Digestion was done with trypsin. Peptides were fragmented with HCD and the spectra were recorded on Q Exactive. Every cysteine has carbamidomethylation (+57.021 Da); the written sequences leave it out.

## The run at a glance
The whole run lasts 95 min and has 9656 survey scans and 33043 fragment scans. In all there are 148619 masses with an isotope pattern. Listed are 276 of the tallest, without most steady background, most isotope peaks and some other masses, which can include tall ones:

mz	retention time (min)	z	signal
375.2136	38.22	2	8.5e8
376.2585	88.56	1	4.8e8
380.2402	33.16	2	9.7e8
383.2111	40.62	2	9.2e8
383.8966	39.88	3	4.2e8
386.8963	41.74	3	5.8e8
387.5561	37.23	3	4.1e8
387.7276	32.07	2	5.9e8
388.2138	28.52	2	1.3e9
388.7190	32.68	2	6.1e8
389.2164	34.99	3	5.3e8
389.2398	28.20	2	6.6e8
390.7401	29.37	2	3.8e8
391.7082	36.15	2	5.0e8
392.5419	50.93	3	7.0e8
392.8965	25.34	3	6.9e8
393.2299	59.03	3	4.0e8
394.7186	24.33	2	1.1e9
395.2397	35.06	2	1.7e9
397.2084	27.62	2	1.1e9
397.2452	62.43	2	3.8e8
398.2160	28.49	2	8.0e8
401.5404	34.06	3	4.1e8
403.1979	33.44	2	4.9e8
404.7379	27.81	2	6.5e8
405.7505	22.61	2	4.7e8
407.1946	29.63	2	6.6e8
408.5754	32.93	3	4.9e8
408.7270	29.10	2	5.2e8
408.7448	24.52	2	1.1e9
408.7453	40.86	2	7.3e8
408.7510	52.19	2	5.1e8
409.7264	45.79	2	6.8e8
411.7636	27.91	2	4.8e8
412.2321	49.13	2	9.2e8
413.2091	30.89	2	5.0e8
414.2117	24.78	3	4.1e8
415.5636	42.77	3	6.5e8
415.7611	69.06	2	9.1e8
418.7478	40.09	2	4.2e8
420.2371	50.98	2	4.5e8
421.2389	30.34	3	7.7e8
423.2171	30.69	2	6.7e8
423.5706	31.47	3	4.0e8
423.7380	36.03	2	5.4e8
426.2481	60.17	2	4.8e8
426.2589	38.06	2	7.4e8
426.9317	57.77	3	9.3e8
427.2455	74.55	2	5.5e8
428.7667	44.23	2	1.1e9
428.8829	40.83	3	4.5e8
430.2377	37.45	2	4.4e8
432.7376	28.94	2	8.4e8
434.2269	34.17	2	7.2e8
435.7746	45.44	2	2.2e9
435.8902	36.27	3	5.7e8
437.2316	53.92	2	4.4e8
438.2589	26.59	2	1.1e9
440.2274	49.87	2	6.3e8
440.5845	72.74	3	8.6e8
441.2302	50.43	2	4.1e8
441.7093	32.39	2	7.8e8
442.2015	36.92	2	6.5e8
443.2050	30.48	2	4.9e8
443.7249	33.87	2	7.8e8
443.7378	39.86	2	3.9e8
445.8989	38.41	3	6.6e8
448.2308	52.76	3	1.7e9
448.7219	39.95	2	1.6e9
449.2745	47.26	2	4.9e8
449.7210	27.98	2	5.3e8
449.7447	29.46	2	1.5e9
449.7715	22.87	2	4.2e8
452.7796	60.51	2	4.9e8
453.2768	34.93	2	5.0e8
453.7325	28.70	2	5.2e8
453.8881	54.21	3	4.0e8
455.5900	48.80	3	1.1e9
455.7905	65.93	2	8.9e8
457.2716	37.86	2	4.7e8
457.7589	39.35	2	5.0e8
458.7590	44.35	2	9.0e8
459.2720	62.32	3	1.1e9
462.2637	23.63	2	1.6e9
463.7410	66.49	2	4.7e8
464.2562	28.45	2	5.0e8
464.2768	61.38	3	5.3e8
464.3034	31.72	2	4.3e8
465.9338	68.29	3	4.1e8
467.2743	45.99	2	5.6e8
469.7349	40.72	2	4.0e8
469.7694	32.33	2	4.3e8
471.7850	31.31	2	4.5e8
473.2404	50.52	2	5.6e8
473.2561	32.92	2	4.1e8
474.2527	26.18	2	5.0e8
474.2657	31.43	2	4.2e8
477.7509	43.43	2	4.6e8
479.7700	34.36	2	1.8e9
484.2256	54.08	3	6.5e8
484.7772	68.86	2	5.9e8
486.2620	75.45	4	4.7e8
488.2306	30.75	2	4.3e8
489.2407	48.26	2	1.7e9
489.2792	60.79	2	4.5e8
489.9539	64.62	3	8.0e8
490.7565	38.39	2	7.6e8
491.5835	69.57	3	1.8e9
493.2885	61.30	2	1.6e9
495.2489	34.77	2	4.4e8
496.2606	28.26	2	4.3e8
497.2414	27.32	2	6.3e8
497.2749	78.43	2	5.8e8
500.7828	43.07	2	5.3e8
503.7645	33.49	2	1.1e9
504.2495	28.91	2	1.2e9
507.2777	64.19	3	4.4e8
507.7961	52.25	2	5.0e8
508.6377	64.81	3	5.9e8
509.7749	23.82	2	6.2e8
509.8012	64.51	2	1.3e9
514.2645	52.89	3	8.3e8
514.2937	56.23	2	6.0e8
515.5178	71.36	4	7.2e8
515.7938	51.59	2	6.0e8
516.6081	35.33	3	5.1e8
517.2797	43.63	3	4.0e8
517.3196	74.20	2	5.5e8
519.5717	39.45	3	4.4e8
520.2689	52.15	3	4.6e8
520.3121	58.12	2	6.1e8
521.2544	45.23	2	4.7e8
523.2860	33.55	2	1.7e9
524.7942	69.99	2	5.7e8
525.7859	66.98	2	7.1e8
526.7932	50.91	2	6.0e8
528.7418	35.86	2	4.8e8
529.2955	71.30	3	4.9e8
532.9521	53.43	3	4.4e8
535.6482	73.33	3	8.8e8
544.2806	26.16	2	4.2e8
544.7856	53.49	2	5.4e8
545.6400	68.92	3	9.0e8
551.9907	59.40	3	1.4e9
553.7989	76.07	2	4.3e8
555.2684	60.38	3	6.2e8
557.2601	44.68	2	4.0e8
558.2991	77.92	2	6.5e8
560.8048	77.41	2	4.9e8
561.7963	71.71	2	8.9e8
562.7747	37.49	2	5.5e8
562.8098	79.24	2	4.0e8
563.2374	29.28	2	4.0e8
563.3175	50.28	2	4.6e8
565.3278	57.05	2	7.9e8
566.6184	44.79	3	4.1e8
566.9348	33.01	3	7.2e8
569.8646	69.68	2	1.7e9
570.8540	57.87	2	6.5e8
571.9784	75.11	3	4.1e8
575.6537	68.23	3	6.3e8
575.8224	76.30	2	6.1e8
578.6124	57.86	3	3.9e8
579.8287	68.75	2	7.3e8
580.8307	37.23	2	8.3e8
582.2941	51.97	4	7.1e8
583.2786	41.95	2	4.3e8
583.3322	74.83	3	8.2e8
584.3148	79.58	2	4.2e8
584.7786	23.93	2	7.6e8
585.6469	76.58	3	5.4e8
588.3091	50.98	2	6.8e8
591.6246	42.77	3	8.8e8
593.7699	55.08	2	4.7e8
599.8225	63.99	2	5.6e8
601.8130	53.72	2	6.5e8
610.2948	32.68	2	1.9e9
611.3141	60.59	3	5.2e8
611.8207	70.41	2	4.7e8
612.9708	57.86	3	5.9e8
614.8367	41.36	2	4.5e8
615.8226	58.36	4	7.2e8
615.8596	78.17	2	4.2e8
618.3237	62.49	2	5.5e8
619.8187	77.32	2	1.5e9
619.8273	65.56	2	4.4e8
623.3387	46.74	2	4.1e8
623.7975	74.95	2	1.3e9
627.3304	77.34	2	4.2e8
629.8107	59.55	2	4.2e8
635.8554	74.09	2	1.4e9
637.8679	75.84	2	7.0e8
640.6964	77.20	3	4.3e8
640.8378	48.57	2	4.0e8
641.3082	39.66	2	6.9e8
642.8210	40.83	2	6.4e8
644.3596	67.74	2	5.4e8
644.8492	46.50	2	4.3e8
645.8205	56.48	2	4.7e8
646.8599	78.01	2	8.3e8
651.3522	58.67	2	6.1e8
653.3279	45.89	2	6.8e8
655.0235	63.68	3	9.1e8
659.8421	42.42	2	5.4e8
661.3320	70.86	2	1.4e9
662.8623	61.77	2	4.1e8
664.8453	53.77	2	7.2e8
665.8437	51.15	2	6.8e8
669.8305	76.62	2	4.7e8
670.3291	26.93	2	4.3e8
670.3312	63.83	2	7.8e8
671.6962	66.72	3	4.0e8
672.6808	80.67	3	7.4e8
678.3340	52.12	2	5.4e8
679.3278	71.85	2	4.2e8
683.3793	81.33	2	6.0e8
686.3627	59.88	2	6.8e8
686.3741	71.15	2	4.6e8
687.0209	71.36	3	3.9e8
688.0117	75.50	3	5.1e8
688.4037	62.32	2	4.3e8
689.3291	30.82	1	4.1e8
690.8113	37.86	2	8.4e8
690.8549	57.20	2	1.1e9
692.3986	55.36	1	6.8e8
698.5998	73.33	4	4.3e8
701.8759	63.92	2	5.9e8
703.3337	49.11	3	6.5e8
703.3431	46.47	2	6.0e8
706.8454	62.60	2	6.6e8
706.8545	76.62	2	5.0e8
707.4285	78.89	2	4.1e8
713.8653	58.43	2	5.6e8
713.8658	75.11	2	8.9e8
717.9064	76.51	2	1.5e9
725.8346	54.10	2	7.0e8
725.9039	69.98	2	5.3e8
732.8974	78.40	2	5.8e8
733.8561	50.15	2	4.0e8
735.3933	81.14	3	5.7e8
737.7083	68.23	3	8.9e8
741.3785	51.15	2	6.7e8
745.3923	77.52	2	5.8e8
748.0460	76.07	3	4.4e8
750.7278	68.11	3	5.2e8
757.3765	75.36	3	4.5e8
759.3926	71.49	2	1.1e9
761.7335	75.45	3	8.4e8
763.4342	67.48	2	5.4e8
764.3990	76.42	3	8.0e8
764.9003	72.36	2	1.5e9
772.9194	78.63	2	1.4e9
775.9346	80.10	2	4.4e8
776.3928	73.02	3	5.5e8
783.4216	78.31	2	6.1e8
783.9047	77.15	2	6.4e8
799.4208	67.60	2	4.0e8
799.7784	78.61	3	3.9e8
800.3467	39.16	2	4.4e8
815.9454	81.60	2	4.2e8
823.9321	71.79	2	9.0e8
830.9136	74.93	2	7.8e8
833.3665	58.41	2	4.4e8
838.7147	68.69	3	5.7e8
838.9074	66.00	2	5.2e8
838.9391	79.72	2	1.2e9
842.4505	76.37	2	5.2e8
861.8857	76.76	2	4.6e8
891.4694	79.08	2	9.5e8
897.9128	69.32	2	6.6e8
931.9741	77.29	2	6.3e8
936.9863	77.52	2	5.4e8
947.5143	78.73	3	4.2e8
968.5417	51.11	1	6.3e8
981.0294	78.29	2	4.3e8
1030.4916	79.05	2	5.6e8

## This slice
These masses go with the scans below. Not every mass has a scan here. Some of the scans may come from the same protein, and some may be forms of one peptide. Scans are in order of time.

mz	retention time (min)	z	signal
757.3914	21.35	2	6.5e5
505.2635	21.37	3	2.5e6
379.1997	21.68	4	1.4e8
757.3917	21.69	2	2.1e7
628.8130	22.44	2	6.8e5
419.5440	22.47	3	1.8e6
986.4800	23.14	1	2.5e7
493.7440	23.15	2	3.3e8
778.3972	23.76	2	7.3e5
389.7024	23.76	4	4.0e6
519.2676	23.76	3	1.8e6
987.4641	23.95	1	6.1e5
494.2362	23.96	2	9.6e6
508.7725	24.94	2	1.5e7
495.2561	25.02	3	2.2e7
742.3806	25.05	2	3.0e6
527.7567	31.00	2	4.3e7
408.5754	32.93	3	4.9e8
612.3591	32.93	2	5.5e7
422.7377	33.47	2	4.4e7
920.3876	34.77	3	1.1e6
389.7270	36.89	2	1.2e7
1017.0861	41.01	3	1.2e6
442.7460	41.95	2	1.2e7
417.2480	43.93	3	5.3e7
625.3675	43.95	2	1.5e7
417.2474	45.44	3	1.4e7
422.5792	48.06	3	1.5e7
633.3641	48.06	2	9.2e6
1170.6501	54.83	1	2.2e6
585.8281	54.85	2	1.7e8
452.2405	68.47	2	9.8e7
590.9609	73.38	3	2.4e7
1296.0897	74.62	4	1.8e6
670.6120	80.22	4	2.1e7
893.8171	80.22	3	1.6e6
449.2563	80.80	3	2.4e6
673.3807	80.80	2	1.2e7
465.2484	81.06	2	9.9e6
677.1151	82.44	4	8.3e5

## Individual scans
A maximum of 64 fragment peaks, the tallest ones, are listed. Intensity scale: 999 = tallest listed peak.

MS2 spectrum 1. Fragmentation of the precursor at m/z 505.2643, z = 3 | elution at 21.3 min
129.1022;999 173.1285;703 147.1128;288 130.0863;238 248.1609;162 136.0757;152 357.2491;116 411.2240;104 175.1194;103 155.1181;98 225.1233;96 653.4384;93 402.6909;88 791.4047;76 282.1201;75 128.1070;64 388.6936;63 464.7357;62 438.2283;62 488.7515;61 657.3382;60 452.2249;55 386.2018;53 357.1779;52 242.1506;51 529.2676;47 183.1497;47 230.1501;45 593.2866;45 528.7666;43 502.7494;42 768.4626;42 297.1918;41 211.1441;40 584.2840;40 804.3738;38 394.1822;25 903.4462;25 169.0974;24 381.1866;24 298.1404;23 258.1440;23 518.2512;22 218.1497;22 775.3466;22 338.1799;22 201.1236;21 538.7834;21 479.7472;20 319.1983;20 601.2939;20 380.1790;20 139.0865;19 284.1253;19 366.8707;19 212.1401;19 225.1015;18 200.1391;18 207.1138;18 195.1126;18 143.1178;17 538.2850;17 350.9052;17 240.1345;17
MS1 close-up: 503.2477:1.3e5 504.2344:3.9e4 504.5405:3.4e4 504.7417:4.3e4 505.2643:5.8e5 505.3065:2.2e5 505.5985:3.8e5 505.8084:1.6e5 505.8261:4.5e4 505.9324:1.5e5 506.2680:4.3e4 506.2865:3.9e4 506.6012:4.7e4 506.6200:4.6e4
Marked peaks:
129.1022,y_1-H2O
130.0863,y_1-NH3
136.0757,immonium Y
147.1128,y_1
173.1285,a_2
201.1236,b_2
230.1501,y_2-H2O
248.1609,y_2
258.1440,b_5^2+
282.1201,internal-HGS
381.1866,internal-GSHV
386.2018,internal-KEGA
411.2240,y_3
464.7357,y_8^2+
502.7494,b_10^2+
528.7666,y_10^2+
529.2676,y_10^2+ M+1
584.2840,y_11-H2O^2+
593.2866,y_11^2+
657.3382,y_12^2+
791.4047,y_7
First choice: SIKEGAHGSHVYTK, probability 99%

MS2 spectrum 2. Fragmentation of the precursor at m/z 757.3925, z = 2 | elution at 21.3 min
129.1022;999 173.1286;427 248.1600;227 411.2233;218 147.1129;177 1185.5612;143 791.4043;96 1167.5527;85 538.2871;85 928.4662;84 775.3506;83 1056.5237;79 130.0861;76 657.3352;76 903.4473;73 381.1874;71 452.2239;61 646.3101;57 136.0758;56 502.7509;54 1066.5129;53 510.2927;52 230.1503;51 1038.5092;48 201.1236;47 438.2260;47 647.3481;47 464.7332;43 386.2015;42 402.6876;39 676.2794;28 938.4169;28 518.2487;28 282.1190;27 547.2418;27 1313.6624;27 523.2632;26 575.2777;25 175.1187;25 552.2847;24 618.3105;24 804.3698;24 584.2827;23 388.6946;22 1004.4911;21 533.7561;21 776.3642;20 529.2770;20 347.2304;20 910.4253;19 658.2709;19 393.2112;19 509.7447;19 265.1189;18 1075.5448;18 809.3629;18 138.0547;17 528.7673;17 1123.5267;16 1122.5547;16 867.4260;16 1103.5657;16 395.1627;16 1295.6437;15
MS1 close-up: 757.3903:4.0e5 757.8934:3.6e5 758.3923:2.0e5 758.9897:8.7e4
The same neutral mass as scan 1, at another charge and at about the same time. Recurring here: scan 1's b_10^2+, y_1, y_2, y_3, y_7, y_8^2+, y_10^2+ and y_12^2+.
Marked peaks:
129.1022,y_1-H2O
130.0861,y_1-NH3
136.0758,immonium Y
147.1129,y_1
173.1286,a_2
201.1236,b_2
230.1503,y_2-H2O
248.1600,y_2
265.1189,internal-YT
282.1190,internal-HGS
381.1874,internal-GSHV
386.2015,internal-KEGA
393.2112,y_3-H2O
411.2233,y_3
464.7332,y_8^2+
502.7509,b_10^2+
510.2927,y_4
528.7673,y_10^2+
552.2847,b_11^2+
584.2827,y_11-H2O^2+
647.3481,y_5
657.3352,y_12^2+
791.4043,y_7
867.4260,b_9
928.4662,y_8
1004.4911,b_10
1038.5092,y_10-H2O
1056.5237,y_10
1103.5657,b_11
1167.5527,y_11-H2O
1185.5612,y_11
1295.6437,y_12-H2O
1313.6624,y_12
First choice: SIKEGAHGSHVYTK, probability 99%

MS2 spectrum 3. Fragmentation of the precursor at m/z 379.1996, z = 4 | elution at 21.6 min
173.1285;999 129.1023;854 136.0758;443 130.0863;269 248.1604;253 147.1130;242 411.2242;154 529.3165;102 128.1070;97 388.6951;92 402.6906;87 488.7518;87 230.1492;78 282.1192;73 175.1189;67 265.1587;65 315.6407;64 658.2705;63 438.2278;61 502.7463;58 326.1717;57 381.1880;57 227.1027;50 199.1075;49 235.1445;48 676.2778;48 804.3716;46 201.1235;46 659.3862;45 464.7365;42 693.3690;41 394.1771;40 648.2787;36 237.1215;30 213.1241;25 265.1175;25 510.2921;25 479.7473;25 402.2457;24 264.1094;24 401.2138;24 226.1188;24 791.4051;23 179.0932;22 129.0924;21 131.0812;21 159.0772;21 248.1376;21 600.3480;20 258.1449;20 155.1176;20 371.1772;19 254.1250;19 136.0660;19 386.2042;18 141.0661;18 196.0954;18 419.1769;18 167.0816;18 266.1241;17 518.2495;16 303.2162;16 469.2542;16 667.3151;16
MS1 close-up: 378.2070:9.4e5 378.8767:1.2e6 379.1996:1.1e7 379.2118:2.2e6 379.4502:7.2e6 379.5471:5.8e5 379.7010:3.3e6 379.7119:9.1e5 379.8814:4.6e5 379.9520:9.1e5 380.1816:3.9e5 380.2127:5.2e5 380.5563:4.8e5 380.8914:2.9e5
Same neutral mass as scan 2, in a different charge state and at about the same time. Shared peaks include scan 2's b_2, b_10^2+, y_1, y_2, y_3, y_4, y_7 and y_8^2+.
Marked peaks:
129.1023,y_1-H2O
130.0863,y_1-NH3
136.0758,immonium Y
147.1130,y_1
173.1285,a_2
201.1235,b_2
230.1492,y_2-H2O
237.1215,internal-YT-CO
248.1604,y_2
258.1449,b_5^2+
264.1094,internal-HGS-H2O
265.1175,internal-YT
266.1241,internal-GAH
282.1192,internal-HGS
381.1880,internal-GSHV
386.2042,internal-KEGA
411.2242,y_3
419.1769,internal-HGSH
464.7365,y_8^2+
502.7463,b_10^2+
510.2921,y_4
791.4051,y_7
First choice: SIKEGAHGSHVYTK, probability 99%

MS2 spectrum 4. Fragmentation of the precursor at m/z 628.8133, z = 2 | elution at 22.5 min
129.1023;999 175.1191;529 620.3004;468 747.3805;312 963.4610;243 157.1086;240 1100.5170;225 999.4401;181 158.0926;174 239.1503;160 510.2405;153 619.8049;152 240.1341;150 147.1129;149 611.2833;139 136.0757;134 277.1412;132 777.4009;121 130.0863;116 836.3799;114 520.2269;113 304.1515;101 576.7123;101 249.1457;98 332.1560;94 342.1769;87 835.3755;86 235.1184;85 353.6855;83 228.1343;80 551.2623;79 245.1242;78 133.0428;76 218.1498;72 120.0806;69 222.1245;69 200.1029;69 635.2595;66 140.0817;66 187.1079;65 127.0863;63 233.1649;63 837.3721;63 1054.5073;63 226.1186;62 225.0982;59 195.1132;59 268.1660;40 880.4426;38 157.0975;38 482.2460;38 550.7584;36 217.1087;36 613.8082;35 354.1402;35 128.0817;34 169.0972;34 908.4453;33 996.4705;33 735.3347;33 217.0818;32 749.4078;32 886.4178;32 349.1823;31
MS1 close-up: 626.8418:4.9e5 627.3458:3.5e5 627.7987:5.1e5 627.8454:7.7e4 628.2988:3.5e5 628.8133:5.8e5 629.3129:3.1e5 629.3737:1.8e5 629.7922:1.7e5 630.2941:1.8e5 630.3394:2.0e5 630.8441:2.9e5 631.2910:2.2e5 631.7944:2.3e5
Marked peaks:
157.1086,y_1-H2O
158.0926,y_1-NH3
175.1191,y_1
217.0818,internal-SE
225.0982,internal-HS
245.1242,y_2-NH3
268.1660,internal-PVA
277.1412,b_2-NH3
304.1515,b_5^2+
332.1560,y_3-NH3
349.1823,y_3
353.6855,b_6^2+
354.1402,internal-HSE
482.2460,a_4
510.2405,b_4
550.7584,y_10^2+
551.2623,y_5
619.8049,precursor-H2O^2+
620.3004,precursor-NH3^2+
747.3805,y_7
749.4078,a_7
777.4009,b_7
880.4426,a_8
908.4453,b_8
963.4610,y_9
1100.5170,y_10
First choice: RHSEPVAMSSR, probability 99%

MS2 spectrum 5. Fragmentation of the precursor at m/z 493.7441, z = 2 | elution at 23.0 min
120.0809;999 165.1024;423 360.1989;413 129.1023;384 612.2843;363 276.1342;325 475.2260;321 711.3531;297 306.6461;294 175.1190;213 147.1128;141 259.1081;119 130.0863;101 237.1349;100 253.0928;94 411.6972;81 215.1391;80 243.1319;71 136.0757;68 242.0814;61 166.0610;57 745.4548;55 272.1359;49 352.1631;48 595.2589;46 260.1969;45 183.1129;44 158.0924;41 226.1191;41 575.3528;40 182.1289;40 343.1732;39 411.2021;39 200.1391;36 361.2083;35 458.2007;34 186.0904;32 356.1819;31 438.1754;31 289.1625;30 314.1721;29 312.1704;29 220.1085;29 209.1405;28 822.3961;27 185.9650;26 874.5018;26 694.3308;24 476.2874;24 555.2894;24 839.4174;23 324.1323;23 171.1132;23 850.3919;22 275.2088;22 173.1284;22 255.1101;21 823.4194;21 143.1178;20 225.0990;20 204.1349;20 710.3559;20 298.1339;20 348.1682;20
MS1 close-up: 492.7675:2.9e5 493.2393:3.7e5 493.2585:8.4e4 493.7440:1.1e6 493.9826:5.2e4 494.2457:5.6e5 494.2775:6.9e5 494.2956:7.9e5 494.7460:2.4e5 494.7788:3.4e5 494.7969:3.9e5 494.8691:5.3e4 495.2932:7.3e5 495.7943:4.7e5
Marked peaks:
120.0809,immonium F
158.0924,y_1-NH3
175.1190,y_1
209.1405,internal-VH-CO
225.0990,internal-HD-CO
237.1349,internal-VH
253.0928,internal-HD
259.1081,b_2-NH3
272.1359,y_2-NH3
276.1342,b_2
289.1625,y_2
298.1339,y_5-NH3^2+
306.6461,y_5^2+
324.1323,internal-HDA
343.1732,y_3-NH3
352.1631,internal-VHD
356.1819,y_6^2+
360.1989,y_3
411.2021,y_7-H2O^2+
411.6972,y_7-NH3^2+
438.1754,internal-HDAN
458.2007,y_4-NH3
475.2260,y_4
595.2589,y_5-NH3
612.2843,y_5
694.3308,y_6-NH3
711.3531,y_6
839.4174,y_7
First choice: FQVHDANR, probability 99%
Another precursor seems to contribute: IEAVVSNKK (2+), giving y_1 147.1128, b_2 243.1319, y_2 275.2088, b_3 314.1721, y_5 575.3528, y_7 745.4548, y_8 874.5018

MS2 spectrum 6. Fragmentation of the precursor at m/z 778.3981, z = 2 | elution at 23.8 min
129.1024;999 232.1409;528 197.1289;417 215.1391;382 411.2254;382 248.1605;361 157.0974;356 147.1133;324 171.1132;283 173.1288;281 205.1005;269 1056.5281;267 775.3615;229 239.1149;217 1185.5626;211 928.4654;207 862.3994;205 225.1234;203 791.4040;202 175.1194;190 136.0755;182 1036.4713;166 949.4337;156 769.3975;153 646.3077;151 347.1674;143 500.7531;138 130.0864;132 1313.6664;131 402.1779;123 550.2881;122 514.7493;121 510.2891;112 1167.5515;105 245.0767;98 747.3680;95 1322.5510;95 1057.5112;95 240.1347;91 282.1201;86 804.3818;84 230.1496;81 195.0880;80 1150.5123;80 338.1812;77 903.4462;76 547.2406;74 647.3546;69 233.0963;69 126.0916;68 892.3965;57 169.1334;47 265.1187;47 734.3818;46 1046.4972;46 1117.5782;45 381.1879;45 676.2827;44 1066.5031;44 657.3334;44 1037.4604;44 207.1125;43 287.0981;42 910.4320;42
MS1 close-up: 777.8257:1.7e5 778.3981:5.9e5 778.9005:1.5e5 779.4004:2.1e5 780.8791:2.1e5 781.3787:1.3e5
Relative to scan 1, the neutral mass is about 42.01 Da heavier. Shared peaks include that scan's y_1, y_2, y_3, y_7 and y_12^2+.
Marked peaks:
129.1024,y_1-H2O
130.0864,y_1-NH3
136.0755,immonium Y
147.1133,y_1
215.1391,a_2
225.1234,b_2-H2O
230.1496,y_2-H2O
248.1605,y_2
282.1201,internal-HGS
381.1879,internal-GSHV
411.2254,y_3
510.2891,y_4
514.7493,b_10-H2O^2+
646.3077,b_12-NH3^2+
647.3546,y_5
657.3334,y_12^2+
734.3818,y_6
747.3680,b_7-H2O
769.3975,precursor-H2O^2+
791.4040,y_7
928.4654,y_8
1046.4972,b_10
1056.5281,y_10
1167.5515,y_11-H2O
1185.5626,y_11
1313.6664,y_12
First choice: [Acetyl]-SIKEGAHGSHVYTK, probability 85%

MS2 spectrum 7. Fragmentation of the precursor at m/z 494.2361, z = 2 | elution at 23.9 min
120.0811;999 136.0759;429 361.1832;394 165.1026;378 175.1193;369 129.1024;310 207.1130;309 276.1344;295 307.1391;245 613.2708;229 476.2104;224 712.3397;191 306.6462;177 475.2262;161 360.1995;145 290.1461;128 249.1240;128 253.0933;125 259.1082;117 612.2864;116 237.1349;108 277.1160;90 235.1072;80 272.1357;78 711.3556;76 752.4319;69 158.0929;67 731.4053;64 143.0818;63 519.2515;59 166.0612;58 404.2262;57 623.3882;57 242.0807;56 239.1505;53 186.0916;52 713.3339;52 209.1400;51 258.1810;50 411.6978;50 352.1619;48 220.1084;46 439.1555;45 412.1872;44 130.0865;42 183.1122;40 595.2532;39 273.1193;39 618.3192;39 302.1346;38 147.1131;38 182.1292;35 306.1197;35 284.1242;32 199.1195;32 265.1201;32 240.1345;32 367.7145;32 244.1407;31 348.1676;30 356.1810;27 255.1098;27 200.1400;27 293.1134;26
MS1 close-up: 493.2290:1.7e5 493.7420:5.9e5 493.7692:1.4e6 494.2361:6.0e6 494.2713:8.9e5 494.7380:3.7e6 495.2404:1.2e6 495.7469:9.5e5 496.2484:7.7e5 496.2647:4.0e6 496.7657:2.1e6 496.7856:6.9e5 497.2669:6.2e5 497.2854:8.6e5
Compared with scan 5, the neutral mass is about 0.98 Da heavier. The peaks in common include that scan's b_2 and y_1. Shifted by that mass, divided by the ion's charge: scan 5's y_2 to 290.1461, y_3 to 361.1832, y_4 to 476.2104, y_5 to 613.2708, y_5^2+ to 307.1391.
Marked peaks:
120.0811,immonium F
158.0929,y_1-NH3
175.1193,y_1
209.1400,internal-VH-CO
237.1349,internal-VH
253.0933,internal-HD
259.1082,b_2-NH3
272.1357,y_2-H2O
273.1193,y_2-NH3
276.1344,b_2
290.1461,y_2
307.1391,y_5^2+
352.1619,internal-VHD
361.1832,y_3
411.6978,y_7-H2O^2+
412.1872,y_7-NH3^2+
439.1555,internal-HDAN[Deamidated]
476.2104,y_4
595.2532,y_5-H2O
613.2708,y_5
712.3397,y_6
First choice: FQVHDAN[Deamidated]R, probability 98%

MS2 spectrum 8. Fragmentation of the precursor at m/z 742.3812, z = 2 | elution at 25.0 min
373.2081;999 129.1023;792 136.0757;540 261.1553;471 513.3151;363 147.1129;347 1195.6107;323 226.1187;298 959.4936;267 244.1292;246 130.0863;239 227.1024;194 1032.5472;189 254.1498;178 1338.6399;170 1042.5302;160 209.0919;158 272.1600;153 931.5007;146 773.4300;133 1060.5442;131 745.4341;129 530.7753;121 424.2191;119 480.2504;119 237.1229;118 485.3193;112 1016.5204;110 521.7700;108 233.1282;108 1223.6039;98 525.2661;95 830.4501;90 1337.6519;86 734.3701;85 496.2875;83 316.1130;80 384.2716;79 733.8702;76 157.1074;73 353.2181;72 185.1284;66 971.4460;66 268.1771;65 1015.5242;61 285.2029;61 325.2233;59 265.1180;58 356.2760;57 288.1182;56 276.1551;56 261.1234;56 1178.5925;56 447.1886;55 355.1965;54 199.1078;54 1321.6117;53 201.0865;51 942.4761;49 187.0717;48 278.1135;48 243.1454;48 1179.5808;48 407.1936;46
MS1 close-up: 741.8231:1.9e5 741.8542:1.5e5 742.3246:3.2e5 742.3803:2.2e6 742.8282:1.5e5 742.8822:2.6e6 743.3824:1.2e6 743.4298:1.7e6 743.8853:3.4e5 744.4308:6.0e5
Marked peaks:
129.1023,y_1-H2O
130.0863,y_1-NH3
136.0757,immonium Y
147.1129,y_1
187.0717,internal-GE
199.1078,internal-EP-CO
209.0919,internal-EP-H2O
227.1024,internal-EP
233.1282,internal-PY-CO
237.1229,internal-TY-CO
243.1454,y_2-H2O
244.1292,y_2-NH3
261.1234,internal-PY
261.1553,y_2
265.1180,internal-TY
268.1771,b_2-NH3
278.1135,internal-YN
285.2029,b_2
288.1182,internal-GET
356.2760,a_3
384.2716,b_3
407.1936,y_3-NH3
424.2191,y_3
447.1886,internal-EPYG
480.2504,b_8^2+
485.3193,a_4
496.2875,b_4-NH3
513.3151,b_4
521.7700,b_9-H2O^2+
525.2661,y_4
530.7753,b_9^2+
733.8702,precursor-NH3^2+
734.3701,precursor-NH3^2+ M+1
745.4341,a_6
773.4300,b_6
830.4501,b_7
931.5007,a_8
942.4761,b_8-NH3
959.4936,b_8
971.4460,y_8
1032.5472,a_9
1042.5302,b_9-H2O
1060.5442,b_9
1195.6107,a_10
1223.6039,b_10
1337.6519,b_11
First choice: RKVEPYGETYNK, probability 99%

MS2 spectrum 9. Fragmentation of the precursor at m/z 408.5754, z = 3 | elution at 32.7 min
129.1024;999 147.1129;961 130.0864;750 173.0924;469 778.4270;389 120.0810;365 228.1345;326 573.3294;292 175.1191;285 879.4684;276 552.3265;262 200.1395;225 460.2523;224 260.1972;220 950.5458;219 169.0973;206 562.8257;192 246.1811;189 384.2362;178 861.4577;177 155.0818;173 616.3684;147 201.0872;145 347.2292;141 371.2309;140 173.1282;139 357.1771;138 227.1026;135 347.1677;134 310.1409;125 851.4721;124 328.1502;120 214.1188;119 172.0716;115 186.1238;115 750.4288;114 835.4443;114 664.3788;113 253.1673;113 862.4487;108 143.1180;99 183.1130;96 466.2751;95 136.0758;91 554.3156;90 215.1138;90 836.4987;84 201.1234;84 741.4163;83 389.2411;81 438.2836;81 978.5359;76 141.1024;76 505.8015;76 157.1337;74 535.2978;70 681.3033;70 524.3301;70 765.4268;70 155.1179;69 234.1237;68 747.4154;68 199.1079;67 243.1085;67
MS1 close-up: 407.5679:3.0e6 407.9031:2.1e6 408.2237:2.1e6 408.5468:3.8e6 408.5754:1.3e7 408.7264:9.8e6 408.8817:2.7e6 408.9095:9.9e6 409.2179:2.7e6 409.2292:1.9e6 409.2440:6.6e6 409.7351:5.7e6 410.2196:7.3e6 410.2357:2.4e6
Marked peaks:
129.1024,y_1-H2O
130.0864,y_1-NH3
147.1129,y_1
186.1238,a_2
214.1188,b_2
246.1811,y_2
310.1409,internal-PET-H2O
328.1502,internal-PET
347.2292,y_3
384.2362,internal-NIR
438.2836,internal-IRPA
466.2751,b_4-NH3
505.8015,y_9^2+
554.3156,y_10-NH3^2+
562.8257,y_10^2+
573.3294,y_5
741.4163,y_7
950.5458,a_9
978.5359,b_9
First choice: VNIRPAPETVK, probability 99%

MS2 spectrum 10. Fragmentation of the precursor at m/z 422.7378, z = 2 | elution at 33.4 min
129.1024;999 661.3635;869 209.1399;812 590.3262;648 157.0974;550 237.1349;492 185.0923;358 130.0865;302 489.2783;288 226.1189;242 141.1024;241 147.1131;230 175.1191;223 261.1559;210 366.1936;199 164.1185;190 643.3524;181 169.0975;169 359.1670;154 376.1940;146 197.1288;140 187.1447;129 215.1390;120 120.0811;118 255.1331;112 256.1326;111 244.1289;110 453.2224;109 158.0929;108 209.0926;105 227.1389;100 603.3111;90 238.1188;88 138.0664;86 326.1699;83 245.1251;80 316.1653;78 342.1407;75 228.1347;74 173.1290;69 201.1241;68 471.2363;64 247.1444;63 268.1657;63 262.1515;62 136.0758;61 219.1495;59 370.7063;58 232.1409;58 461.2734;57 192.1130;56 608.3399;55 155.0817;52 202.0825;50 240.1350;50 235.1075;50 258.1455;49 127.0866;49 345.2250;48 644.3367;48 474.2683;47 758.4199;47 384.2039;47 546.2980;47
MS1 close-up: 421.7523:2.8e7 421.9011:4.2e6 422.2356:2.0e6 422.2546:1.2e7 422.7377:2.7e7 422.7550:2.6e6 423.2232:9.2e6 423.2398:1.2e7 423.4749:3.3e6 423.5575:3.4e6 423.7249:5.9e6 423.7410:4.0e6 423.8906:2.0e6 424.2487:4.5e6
Marked peaks:
120.0811,immonium F
129.1024,y_1-H2O
130.0865,y_1-NH3
147.1131,y_1
209.1399,a_2
237.1349,b_2
244.1289,y_2-NH3
261.1559,y_2
366.1936,b_3-H2O
384.2039,b_3
453.2224,b_4-H2O
461.2734,y_4
471.2363,b_4
590.3262,y_5-H2O
608.3399,y_5
First choice: HVFSLNK, probability 98%

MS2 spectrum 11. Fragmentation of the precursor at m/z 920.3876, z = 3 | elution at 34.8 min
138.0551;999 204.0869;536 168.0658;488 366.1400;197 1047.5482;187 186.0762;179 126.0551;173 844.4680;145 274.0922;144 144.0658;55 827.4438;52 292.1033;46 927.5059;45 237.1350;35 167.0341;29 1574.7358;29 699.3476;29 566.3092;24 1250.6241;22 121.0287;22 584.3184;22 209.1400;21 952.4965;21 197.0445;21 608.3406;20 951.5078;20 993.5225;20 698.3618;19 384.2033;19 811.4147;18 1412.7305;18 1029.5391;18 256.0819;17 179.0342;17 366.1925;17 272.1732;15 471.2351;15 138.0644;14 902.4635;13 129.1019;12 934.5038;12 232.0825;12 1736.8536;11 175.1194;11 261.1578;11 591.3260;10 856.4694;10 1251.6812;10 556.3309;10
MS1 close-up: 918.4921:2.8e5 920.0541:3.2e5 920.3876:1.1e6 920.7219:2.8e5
Marked peaks:
129.1019,y_1-H2O
138.0551,oxonium HexNAc fragment
144.0658,oxonium HexNAc fragment
168.0658,oxonium HexNAc-2H2O
186.0762,oxonium HexNAc-H2O
204.0869,oxonium HexNAc
209.1400,a_2
237.1350,b_2
261.1578,y_2
274.0922,oxonium NeuAc-H2O
292.1033,oxonium NeuAc
366.1400,oxonium HexHexNAc
366.1925,b_3-H2O
384.2033,b_3
471.2351,b_4
566.3092,b_5-H2O
584.3184,b_5
608.3406,y_5
698.3618,b_6
844.4680,Y0
1047.5482,Y1
1250.6241,Y2
1574.7358,Y4
First choice: HVFSLN[Glycan:HexNAc4Hex5NeuAc1]K selected as M+1, probability 90%

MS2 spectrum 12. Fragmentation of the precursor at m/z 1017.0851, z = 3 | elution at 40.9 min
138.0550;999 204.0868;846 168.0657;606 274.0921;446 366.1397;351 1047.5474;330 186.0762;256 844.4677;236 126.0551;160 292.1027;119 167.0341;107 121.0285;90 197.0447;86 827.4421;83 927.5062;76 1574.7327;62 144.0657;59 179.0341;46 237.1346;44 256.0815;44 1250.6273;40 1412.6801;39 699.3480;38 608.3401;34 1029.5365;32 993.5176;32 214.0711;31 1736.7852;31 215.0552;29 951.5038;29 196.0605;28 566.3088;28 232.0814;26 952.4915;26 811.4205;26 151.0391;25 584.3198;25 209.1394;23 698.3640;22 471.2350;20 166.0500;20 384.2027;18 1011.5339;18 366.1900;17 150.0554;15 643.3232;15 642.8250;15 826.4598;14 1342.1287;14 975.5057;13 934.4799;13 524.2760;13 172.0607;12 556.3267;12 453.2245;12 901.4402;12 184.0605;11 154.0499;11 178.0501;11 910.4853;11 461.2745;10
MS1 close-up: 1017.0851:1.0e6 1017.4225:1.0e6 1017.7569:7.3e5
Marked peaks:
138.0550,oxonium HexNAc fragment
144.0657,oxonium HexNAc fragment
168.0657,oxonium HexNAc-2H2O
186.0762,oxonium HexNAc-H2O
204.0868,oxonium HexNAc
209.1394,a_2
237.1346,b_2
274.0921,oxonium NeuAc-H2O
292.1027,oxonium NeuAc
366.1397,oxonium HexHexNAc
366.1900,b_3-H2O
384.2027,b_3
453.2245,b_4-H2O
461.2745,y_4
471.2350,b_4
524.2760,Y1^2+
556.3267,a_5
566.3088,b_5-H2O
584.3198,b_5
608.3401,y_5
698.3640,b_6
844.4677,Y0
1047.5474,Y1
1250.6273,Y2
1412.6801,Y3
1574.7327,Y4
1736.7852,Y5
First choice: HVFSLN[Glycan:HexNAc4Hex5NeuAc2]K, probability 90%

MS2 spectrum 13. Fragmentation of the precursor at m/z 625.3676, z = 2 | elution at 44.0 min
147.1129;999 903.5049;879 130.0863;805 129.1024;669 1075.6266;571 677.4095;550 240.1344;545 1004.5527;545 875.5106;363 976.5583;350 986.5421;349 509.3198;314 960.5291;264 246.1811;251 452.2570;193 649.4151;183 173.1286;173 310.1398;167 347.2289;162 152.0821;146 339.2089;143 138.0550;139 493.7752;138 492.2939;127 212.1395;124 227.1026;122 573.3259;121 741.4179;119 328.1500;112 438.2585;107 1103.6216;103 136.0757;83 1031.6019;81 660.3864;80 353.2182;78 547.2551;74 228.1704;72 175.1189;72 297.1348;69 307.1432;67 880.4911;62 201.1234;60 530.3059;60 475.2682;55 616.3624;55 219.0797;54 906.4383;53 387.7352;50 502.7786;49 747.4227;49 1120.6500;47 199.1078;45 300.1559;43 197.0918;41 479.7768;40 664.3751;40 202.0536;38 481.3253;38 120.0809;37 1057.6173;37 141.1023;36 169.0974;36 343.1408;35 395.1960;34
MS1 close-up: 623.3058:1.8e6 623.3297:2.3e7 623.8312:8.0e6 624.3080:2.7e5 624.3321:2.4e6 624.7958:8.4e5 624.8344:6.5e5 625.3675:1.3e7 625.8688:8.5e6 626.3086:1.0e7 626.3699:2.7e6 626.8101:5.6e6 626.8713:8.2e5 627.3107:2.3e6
Relative to scan 9, this peptide measures about 26.02 Da heavier. Recurring here: scan 9's y_1, y_2, y_3, y_5 and y_7. Shifted by that mass: that scan's b_2 to 240.1344, b_9 to 1004.5527.
Marked peaks:
129.1024,y_1-H2O
130.0863,y_1-NH3
141.1023,internal-PA-CO
147.1129,y_1
169.0974,internal-PA
173.1286,internal-TV-CO
199.1078,internal-PE-CO
201.1234,internal-TV
212.1395,a_2
227.1026,internal-PE
228.1704,y_2-H2O
240.1344,b_2
246.1811,y_2
310.1398,internal-PET-H2O
328.1500,internal-PET
339.2089,b_6^2+
347.2289,y_3
353.2182,b_3
387.7352,b_7^2+
395.1960,internal-PAPE
452.2570,b_8^2+
481.3253,a_4
492.2939,b_4-NH3
493.7752,b_9-H2O^2+
502.7786,b_9^2+
509.3198,b_4
573.3259,y_5
616.3624,precursor-H2O^2+
649.4151,a_6
660.3864,b_6-NH3
677.4095,b_6
741.4179,y_7
875.5106,a_8
880.4911,y_8-NH3
903.5049,b_8
976.5583,a_9
986.5421,b_9-H2O
1004.5527,b_9
1075.6266,a_10
1103.6216,b_10
First choice: [Delta:H(2)C(2)]-VNIRPAPETVK, probability 90%

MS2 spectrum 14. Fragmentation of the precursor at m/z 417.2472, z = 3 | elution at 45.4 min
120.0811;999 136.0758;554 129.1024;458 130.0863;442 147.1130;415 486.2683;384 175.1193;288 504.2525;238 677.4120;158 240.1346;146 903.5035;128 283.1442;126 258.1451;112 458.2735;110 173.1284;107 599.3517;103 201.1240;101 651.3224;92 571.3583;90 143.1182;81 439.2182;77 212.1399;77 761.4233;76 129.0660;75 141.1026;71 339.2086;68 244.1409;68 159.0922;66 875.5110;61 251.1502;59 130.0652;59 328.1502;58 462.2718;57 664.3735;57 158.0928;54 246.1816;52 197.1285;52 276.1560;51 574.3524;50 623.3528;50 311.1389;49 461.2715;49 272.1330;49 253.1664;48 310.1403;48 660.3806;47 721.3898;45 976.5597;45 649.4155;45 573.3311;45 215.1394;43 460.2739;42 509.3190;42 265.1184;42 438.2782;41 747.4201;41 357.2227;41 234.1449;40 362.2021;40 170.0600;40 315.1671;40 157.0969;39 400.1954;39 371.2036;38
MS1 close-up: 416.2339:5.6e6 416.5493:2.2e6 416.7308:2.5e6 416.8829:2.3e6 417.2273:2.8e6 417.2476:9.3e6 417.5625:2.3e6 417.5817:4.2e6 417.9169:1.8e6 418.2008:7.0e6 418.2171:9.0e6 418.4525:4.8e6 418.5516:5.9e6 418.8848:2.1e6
Same neutral mass as scan 13, at another charge. Shared peaks include that scan's b_2, b_4, b_6, b_6^2+, b_8, y_1, y_2 and y_5.
Marked peaks:
129.1024,y_1-H2O
130.0863,y_1-NH3
147.1130,y_1
212.1399,a_2
240.1346,b_2
246.1816,y_2
310.1403,internal-PET-H2O
328.1502,internal-PET
339.2086,b_6^2+
362.2021,y_7-H2O^2+
509.3190,b_4
573.3311,y_5
649.4155,a_6
660.3806,b_6-NH3
677.4120,b_6
875.5110,a_8
903.5035,b_8
First choice: [Delta:H(2)C(2)]-VNIRPAPETVK, probability 80%

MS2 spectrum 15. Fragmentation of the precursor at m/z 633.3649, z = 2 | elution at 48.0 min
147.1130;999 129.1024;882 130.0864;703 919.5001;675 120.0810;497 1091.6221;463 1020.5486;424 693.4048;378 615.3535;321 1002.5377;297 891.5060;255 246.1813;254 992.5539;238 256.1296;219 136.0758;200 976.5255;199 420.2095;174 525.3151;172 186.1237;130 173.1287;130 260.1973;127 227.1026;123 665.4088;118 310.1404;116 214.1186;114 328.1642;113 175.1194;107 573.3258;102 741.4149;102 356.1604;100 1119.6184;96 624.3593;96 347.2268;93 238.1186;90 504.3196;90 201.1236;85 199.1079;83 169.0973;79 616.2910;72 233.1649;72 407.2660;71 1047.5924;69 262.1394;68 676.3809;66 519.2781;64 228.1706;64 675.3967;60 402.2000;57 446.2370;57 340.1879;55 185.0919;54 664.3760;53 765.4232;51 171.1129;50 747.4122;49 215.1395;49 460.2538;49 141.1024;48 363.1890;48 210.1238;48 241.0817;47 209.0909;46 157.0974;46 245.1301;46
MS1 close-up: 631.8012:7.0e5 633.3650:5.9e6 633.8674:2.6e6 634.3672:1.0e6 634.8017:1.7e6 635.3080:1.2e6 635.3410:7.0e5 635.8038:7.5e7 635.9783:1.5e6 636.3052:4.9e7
Relative to scan 9, this peptide measures about 42.01 Da heavier. The peaks in common include scan 9's y_1, y_2, y_3, y_5 and y_7. Shifted by that mass: that scan's b_2 to 256.1296, b_9 to 1020.5486.
Marked peaks:
129.1024,y_1-H2O
130.0864,y_1-NH3
141.1024,internal-PA-CO
147.1130,y_1
169.0973,internal-PA
173.1287,internal-TV-CO
199.1079,internal-PE-CO
201.1236,internal-TV
209.0909,internal-PE-H2O
227.1026,internal-PE
228.1706,y_2-H2O
238.1186,b_2-H2O
246.1813,y_2
256.1296,b_2
347.2268,y_3
460.2538,b_8^2+
525.3151,b_4
573.3258,y_5
624.3593,precursor-H2O^2+
665.4088,a_6
675.3967,b_6-H2O
676.3809,b_6-NH3
693.4048,b_6
741.4149,y_7
891.5060,a_8
919.5001,b_8
992.5539,a_9
1002.5377,b_9-H2O
1020.5486,b_9
1091.6221,a_10
1119.6184,b_10
First choice: [Acetyl]-VNIRPAPETVK, probability 85%

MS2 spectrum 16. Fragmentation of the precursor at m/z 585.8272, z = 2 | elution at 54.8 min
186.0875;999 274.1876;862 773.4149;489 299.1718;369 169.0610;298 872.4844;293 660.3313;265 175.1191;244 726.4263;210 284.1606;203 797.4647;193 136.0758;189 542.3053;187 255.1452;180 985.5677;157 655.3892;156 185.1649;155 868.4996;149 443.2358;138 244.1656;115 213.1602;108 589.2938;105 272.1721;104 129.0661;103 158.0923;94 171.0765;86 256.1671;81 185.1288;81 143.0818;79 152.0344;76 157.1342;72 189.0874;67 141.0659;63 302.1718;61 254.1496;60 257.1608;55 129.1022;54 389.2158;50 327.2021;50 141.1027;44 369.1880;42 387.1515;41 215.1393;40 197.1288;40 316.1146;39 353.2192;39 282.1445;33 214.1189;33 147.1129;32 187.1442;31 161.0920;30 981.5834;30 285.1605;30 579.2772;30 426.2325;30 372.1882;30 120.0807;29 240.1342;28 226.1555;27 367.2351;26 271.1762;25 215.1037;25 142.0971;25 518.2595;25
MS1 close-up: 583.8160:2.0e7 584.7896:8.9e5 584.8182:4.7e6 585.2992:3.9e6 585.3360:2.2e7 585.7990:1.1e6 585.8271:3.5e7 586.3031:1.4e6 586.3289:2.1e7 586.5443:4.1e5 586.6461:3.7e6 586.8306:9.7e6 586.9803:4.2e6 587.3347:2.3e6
Marked peaks:
143.0818,internal-AA
157.1342,internal-LA-CO
158.0923,a_2
169.0610,b_2-NH3
175.1191,y_1
185.1288,internal-LA
185.1649,internal-LV-CO
186.0875,b_2
213.1602,internal-LV
215.1037,internal-DV
256.1671,internal-LAA
257.1608,y_2-NH3
271.1762,a_3
274.1876,y_2
282.1445,b_3-NH3
299.1718,b_3
316.1146,internal-AED
372.1882,y_3-NH3
387.1515,internal-AAED
389.2158,y_3
518.2595,y_4
589.2938,y_5
660.3313,y_6
773.4149,y_7
872.4844,y_8
985.5677,y_9
First choice: GQLVLAAEDVR, probability 99%

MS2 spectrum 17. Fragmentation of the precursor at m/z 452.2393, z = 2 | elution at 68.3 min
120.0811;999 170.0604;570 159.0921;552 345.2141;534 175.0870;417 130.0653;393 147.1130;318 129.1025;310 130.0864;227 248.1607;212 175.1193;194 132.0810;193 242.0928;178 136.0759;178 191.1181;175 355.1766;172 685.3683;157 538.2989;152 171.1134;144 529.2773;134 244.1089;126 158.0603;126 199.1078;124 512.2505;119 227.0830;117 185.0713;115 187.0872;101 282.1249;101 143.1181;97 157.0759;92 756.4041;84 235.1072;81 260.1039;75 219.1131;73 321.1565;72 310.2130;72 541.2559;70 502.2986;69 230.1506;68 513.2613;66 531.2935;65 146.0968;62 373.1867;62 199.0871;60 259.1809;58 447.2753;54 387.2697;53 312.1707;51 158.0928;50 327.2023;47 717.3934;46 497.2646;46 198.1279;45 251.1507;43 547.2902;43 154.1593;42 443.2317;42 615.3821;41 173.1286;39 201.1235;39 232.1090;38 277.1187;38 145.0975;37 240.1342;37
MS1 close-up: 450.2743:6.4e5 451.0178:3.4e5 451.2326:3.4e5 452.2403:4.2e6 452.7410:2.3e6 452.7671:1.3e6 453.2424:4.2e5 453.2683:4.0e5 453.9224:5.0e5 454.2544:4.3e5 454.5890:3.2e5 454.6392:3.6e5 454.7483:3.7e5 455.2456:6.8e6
Marked peaks:
120.0811,immonium F
136.0759,immonium Y
158.0928,y_1-NH3
175.1193,y_1
191.1181,a_2
219.1131,b_2
321.1565,y_2-NH3
443.2317,precursor-H2O^2+
538.2989,y_4
685.3683,y_5
756.4041,y_6
First choice: FAFSLYR, probability 75%

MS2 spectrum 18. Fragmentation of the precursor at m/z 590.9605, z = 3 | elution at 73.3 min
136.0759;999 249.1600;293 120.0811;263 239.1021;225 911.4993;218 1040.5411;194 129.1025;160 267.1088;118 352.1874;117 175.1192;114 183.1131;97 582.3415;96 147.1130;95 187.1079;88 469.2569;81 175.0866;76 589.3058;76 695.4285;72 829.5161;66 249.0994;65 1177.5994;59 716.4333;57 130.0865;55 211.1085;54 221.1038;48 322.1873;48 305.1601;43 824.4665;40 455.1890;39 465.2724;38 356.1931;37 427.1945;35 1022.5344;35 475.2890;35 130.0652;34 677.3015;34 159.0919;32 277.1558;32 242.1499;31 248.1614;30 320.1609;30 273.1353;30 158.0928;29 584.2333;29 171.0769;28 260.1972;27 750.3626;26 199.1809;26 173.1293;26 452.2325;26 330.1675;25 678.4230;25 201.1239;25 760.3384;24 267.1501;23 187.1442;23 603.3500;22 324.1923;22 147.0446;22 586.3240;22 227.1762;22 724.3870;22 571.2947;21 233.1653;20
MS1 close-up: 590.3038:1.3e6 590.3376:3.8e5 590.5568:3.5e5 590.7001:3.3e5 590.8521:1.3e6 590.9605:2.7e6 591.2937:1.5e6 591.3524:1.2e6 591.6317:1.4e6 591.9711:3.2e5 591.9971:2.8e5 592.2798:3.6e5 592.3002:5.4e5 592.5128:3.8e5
Marked peaks:
120.0811,immonium F
136.0759,immonium Y
158.0928,y_1-NH3
173.1293,internal-LS-CO
175.1192,y_1
183.1131,internal-LS-H2O
199.1809,internal-LL-CO
201.1239,internal-LS
227.1762,internal-LL
249.0994,internal-EH-H2O
249.1600,a_2
267.1088,internal-EH
277.1558,b_2
305.1601,y_2-NH3
322.1873,y_2
330.1675,internal-SEL
452.2325,y_3-NH3
455.1890,internal-STEH
469.2569,y_3
582.3415,y_4
589.3058,y_9^2+
695.4285,y_5
824.4665,y_6
911.4993,y_7
1022.5344,y_8-H2O
1040.5411,y_8
1177.5994,y_9
First choice: YLSTEHESELLFFR, probability 99%

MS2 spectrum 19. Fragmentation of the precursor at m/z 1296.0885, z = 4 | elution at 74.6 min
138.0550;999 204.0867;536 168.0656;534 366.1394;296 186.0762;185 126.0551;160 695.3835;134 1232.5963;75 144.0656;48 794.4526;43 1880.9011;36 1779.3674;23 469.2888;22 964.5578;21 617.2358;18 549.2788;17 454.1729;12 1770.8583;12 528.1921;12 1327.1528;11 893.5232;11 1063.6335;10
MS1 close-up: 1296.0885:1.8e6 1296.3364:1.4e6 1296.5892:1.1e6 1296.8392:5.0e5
Marked peaks:
138.0550,oxonium HexNAc fragment
144.0656,oxonium HexNAc fragment
168.0656,oxonium HexNAc-2H2O
186.0762,oxonium HexNAc-H2O
204.0867,oxonium HexNAc
366.1394,oxonium HexHexNAc
469.2888,y_4
528.1921,oxonium Hex2HexNAc
549.2788,internal-PEHGK
695.3835,y_6
794.4526,y_7
893.5232,y_8
964.5578,y_9
1063.6335,y_10
1327.1528,y_24^2+
1779.3674,Y0^2+
1880.9011,Y1^2+
First choice: SLGSVN[Glycan:HexNAc4Hex5]FTVSAEALESQELCENEVAVVPEHGKK selected as M+1, probability 90%

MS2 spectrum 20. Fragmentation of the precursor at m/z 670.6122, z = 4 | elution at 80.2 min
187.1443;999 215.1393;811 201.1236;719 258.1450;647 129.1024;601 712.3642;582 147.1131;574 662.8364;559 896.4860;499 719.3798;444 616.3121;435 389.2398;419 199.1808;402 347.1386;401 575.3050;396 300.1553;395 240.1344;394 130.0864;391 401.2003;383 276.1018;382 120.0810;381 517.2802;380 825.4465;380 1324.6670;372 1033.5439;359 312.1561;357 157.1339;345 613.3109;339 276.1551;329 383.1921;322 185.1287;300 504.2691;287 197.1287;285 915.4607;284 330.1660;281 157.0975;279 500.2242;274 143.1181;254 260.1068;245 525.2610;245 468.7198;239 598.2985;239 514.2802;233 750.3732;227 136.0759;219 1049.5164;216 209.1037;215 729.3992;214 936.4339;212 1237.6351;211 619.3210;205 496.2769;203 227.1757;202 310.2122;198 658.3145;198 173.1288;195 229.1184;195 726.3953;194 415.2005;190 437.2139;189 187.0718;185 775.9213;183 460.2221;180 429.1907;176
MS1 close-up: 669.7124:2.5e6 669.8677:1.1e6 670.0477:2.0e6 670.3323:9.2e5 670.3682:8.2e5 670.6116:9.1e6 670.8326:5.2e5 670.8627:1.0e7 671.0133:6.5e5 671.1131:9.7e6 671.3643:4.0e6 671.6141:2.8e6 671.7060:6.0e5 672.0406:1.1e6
Marked peaks:
120.0810,immonium F
129.1024,a_2
130.0864,y_1-NH3
147.1131,y_1
157.0975,b_2
157.1339,internal-AI-CO
173.1288,internal-LS-CO
185.1287,internal-AI
187.0718,internal-AD
187.1443,internal-IT-CO
197.1287,internal-IT-H2O
199.1808,internal-LL-CO
201.1236,internal-LS
209.1037,internal-HA
215.1393,internal-IT
227.1757,internal-LL
229.1184,internal-DI
258.1450,y_2-H2O
260.1068,internal-GMA
276.1018,internal-SGM
276.1551,y_2
300.1553,internal-IAD
312.1561,internal-DIT-H2O
330.1660,internal-DIT
347.1386,internal-SGMA
389.2398,y_3
429.1907,internal-SGFH
437.2139,internal-LHAD
504.2691,y_4
517.2802,y_9^2+
575.3050,y_5
598.2985,b_7-H2O
616.3121,b_7
619.3210,y_11^2+
662.8364,y_12^2+
712.3642,y_6
719.3798,y_13^2+
729.3992,b_8
775.9213,y_14^2+
825.4465,y_7
896.4860,y_8
915.4607,b_10
1033.5439,y_9
1237.6351,y_11
1324.6670,y_12
First choice: VGLSGMAIADITLLSGFHALHADLEK, probability 99%

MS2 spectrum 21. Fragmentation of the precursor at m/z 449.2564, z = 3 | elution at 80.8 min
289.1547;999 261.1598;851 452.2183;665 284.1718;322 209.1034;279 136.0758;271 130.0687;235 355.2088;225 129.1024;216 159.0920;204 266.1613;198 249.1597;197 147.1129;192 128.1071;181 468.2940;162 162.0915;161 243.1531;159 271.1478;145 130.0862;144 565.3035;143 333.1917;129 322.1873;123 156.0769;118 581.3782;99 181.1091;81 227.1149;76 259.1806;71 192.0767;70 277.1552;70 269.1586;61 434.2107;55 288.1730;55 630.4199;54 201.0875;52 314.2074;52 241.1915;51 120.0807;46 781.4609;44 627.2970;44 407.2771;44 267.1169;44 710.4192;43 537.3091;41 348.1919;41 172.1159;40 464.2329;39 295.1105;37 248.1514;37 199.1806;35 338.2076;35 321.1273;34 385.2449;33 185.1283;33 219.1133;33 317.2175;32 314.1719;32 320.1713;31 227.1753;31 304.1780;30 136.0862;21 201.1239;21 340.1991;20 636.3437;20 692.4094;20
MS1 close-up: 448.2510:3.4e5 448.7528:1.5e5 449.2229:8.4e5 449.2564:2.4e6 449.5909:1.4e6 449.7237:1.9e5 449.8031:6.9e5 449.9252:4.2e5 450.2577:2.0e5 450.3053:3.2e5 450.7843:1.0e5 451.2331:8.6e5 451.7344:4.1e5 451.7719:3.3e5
Marked peaks:
129.1024,y_1-H2O
130.0862,y_1-NH3
136.0758,immonium Y
147.1129,y_1
162.0915,a_1
181.1091,internal-AH-CO
185.1283,internal-IA
199.1806,internal-LL-CO
201.0875,internal-AE
209.1034,internal-AH
227.1753,internal-LL
249.1597,internal-YI-CO
261.1598,a_2
266.1613,y_2-H2O
271.1478,b_2-H2O
277.1552,internal-YI
284.1718,y_2
289.1547,b_2
314.1719,internal-IAE
322.1873,internal-LAH
348.1919,internal-YIA
355.2088,y_3
434.2107,b_3-H2O
452.2183,b_3
468.2940,y_4
537.3091,a_4
565.3035,b_4
581.3782,y_5
636.3437,b_5
692.4094,y_6-H2O
710.4192,y_6
781.4609,y_7
First choice: [Delta:H(2)C(2)]-YVYIAELLAHK, probability 90%

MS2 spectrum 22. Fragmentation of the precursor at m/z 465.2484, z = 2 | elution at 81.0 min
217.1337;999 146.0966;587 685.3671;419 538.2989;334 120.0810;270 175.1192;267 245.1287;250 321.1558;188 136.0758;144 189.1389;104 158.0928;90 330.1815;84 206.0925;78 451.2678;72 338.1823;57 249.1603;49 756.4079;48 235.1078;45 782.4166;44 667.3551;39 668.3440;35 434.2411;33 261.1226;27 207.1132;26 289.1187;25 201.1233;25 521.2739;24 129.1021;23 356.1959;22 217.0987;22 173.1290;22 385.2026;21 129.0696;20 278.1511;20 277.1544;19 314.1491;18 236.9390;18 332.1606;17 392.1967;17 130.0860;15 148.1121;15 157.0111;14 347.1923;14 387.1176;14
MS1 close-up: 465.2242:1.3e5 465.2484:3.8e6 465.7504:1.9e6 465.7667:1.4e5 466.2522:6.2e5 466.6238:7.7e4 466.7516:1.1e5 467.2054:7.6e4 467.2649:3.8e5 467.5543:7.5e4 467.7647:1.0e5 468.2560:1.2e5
Marked peaks:
120.0810,immonium F
136.0758,immonium Y
146.0966,a_1
158.0928,y_1-NH3
173.1290,internal-SL-CO
175.1192,y_1
201.1233,internal-SL
207.1132,internal-FS-CO
217.0987,internal-FS-H2O
217.1337,a_2
235.1078,internal-FS
245.1287,b_2
249.1603,internal-LY-CO
277.1544,internal-LY
321.1558,y_2-NH3
338.1823,y_2
392.1967,b_3
434.2411,y_3-NH3
451.2678,y_3
521.2739,y_4-NH3
538.2989,y_4
667.3551,y_5-H2O
668.3440,y_5-NH3
685.3671,y_5
756.4079,y_6
First choice: [Delta:H(2)C(2)]-FAFSLYR, probability 85%

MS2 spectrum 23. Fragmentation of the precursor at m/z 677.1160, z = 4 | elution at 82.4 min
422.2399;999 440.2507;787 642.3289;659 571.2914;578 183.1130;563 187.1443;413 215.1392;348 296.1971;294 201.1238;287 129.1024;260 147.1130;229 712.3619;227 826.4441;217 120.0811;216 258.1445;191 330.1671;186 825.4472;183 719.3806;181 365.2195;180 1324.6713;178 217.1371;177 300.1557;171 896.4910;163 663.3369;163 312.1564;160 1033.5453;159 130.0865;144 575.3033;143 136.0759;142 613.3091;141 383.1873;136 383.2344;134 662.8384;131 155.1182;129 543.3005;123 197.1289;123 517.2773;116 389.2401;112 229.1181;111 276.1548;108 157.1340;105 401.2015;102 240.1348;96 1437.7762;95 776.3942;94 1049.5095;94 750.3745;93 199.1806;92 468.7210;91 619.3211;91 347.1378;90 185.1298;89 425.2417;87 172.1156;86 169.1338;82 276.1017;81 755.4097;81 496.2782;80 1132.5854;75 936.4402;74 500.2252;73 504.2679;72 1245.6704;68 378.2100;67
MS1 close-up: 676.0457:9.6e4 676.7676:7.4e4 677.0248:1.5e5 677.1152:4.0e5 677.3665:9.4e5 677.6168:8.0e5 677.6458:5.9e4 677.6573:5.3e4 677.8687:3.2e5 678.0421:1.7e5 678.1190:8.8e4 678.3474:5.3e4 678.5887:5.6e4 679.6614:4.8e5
Compared with scan 20, this peptide measures about 26.02 Da heavier. Recurring here: that scan's y_7, y_8, y_9, y_9^2+, y_11^2+, y_12, y_12^2+ and y_13^2+. Shifted by that mass: scan 20's b_2 to 183.1130, b_7 to 642.3289, b_8 to 755.4097.
Marked peaks:
120.0811,immonium F
129.1024,y_1-H2O
130.0865,y_1-NH3
147.1130,y_1
155.1182,a_2
157.1340,internal-AI-CO
183.1130,b_2
185.1298,internal-AI
187.1443,internal-IT-CO
197.1289,internal-IT-H2O
201.1238,internal-LS
215.1392,internal-IT
229.1181,internal-DI
258.1445,y_2-H2O
276.1017,internal-SGM
276.1548,y_2
296.1971,b_3
300.1557,internal-IAD
312.1564,internal-DIT-H2O
330.1671,internal-DIT
347.1378,internal-SGMA
365.2195,b_4-H2O
383.2344,b_4
389.2401,y_3
401.2015,internal-ADIT
422.2399,b_5-H2O
440.2507,b_5
504.2679,y_4
517.2773,y_9^2+
543.3005,a_6
571.2914,b_6
575.3033,y_5
619.3211,y_11^2+
642.3289,b_7
662.8384,y_12^2+
663.3369,y_12^2+ M+1
712.3619,y_6
719.3806,y_13^2+
755.4097,b_8
825.4472,y_7
826.4441,b_9
896.4910,y_8
1033.5453,y_9
1324.6713,y_12
First choice: [Delta:H(2)C(2)]-VGLSGMAIADITLLSGFHALHADLEK, probability 90%

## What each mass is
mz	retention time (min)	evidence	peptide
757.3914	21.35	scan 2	SIKEGAHGSHVYTK
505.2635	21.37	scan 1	SIKEGAHGSHVYTK
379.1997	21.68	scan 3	SIKEGAHGSHVYTK
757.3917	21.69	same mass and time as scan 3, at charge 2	SIKEGAHGSHVYTK
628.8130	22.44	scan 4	RHSEPVAMSSR
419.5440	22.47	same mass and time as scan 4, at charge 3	RHSEPVAMSSR
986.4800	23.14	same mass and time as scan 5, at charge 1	FQVHDANR
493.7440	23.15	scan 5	FQVHDANR
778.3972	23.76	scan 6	[Acetyl]-SIKEGAHGSHVYTK
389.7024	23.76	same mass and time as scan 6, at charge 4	[Acetyl]-SIKEGAHGSHVYTK
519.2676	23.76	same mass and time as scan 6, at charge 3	[Acetyl]-SIKEGAHGSHVYTK
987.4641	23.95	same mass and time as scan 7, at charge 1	FQVHDAN[Deamidated]R
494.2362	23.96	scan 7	FQVHDAN[Deamidated]R
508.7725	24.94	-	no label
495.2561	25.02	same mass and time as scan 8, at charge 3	RKVEPYGETYNK
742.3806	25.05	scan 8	RKVEPYGETYNK
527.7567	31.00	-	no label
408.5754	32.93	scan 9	VNIRPAPETVK
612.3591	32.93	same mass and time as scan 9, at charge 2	VNIRPAPETVK
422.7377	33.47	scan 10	HVFSLNK
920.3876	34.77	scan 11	HVFSLN[Glycan:HexNAc4Hex5NeuAc1]K selected as M+1
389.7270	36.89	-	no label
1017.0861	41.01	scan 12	HVFSLN[Glycan:HexNAc4Hex5NeuAc2]K
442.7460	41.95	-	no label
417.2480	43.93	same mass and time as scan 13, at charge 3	[Delta:H(2)C(2)]-VNIRPAPETVK
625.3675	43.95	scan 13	[Delta:H(2)C(2)]-VNIRPAPETVK
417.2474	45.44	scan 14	[Delta:H(2)C(2)]-VNIRPAPETVK (uncertain)
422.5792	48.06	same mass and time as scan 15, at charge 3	[Acetyl]-VNIRPAPETVK
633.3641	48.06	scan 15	[Acetyl]-VNIRPAPETVK
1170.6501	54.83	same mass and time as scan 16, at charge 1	GQLVLAAEDVR
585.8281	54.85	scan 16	GQLVLAAEDVR
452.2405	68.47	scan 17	FAFSLYR (uncertain)
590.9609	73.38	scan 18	YLSTEHESELLFFR
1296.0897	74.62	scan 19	SLGSVN[Glycan:HexNAc4Hex5]FTVSAEALESQELCENEVAVVPEHGKK selected as M+1
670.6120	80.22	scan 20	VGLSGMAIADITLLSGFHALHADLEK
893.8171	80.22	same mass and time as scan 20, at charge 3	VGLSGMAIADITLLSGFHALHADLEK
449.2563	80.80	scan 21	[Delta:H(2)C(2)]-YVYIAELLAHK
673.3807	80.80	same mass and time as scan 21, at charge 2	[Delta:H(2)C(2)]-YVYIAELLAHK
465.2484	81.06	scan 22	[Delta:H(2)C(2)]-FAFSLYR
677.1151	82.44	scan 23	[Delta:H(2)C(2)]-VGLSGMAIADITLLSGFHALHADLEK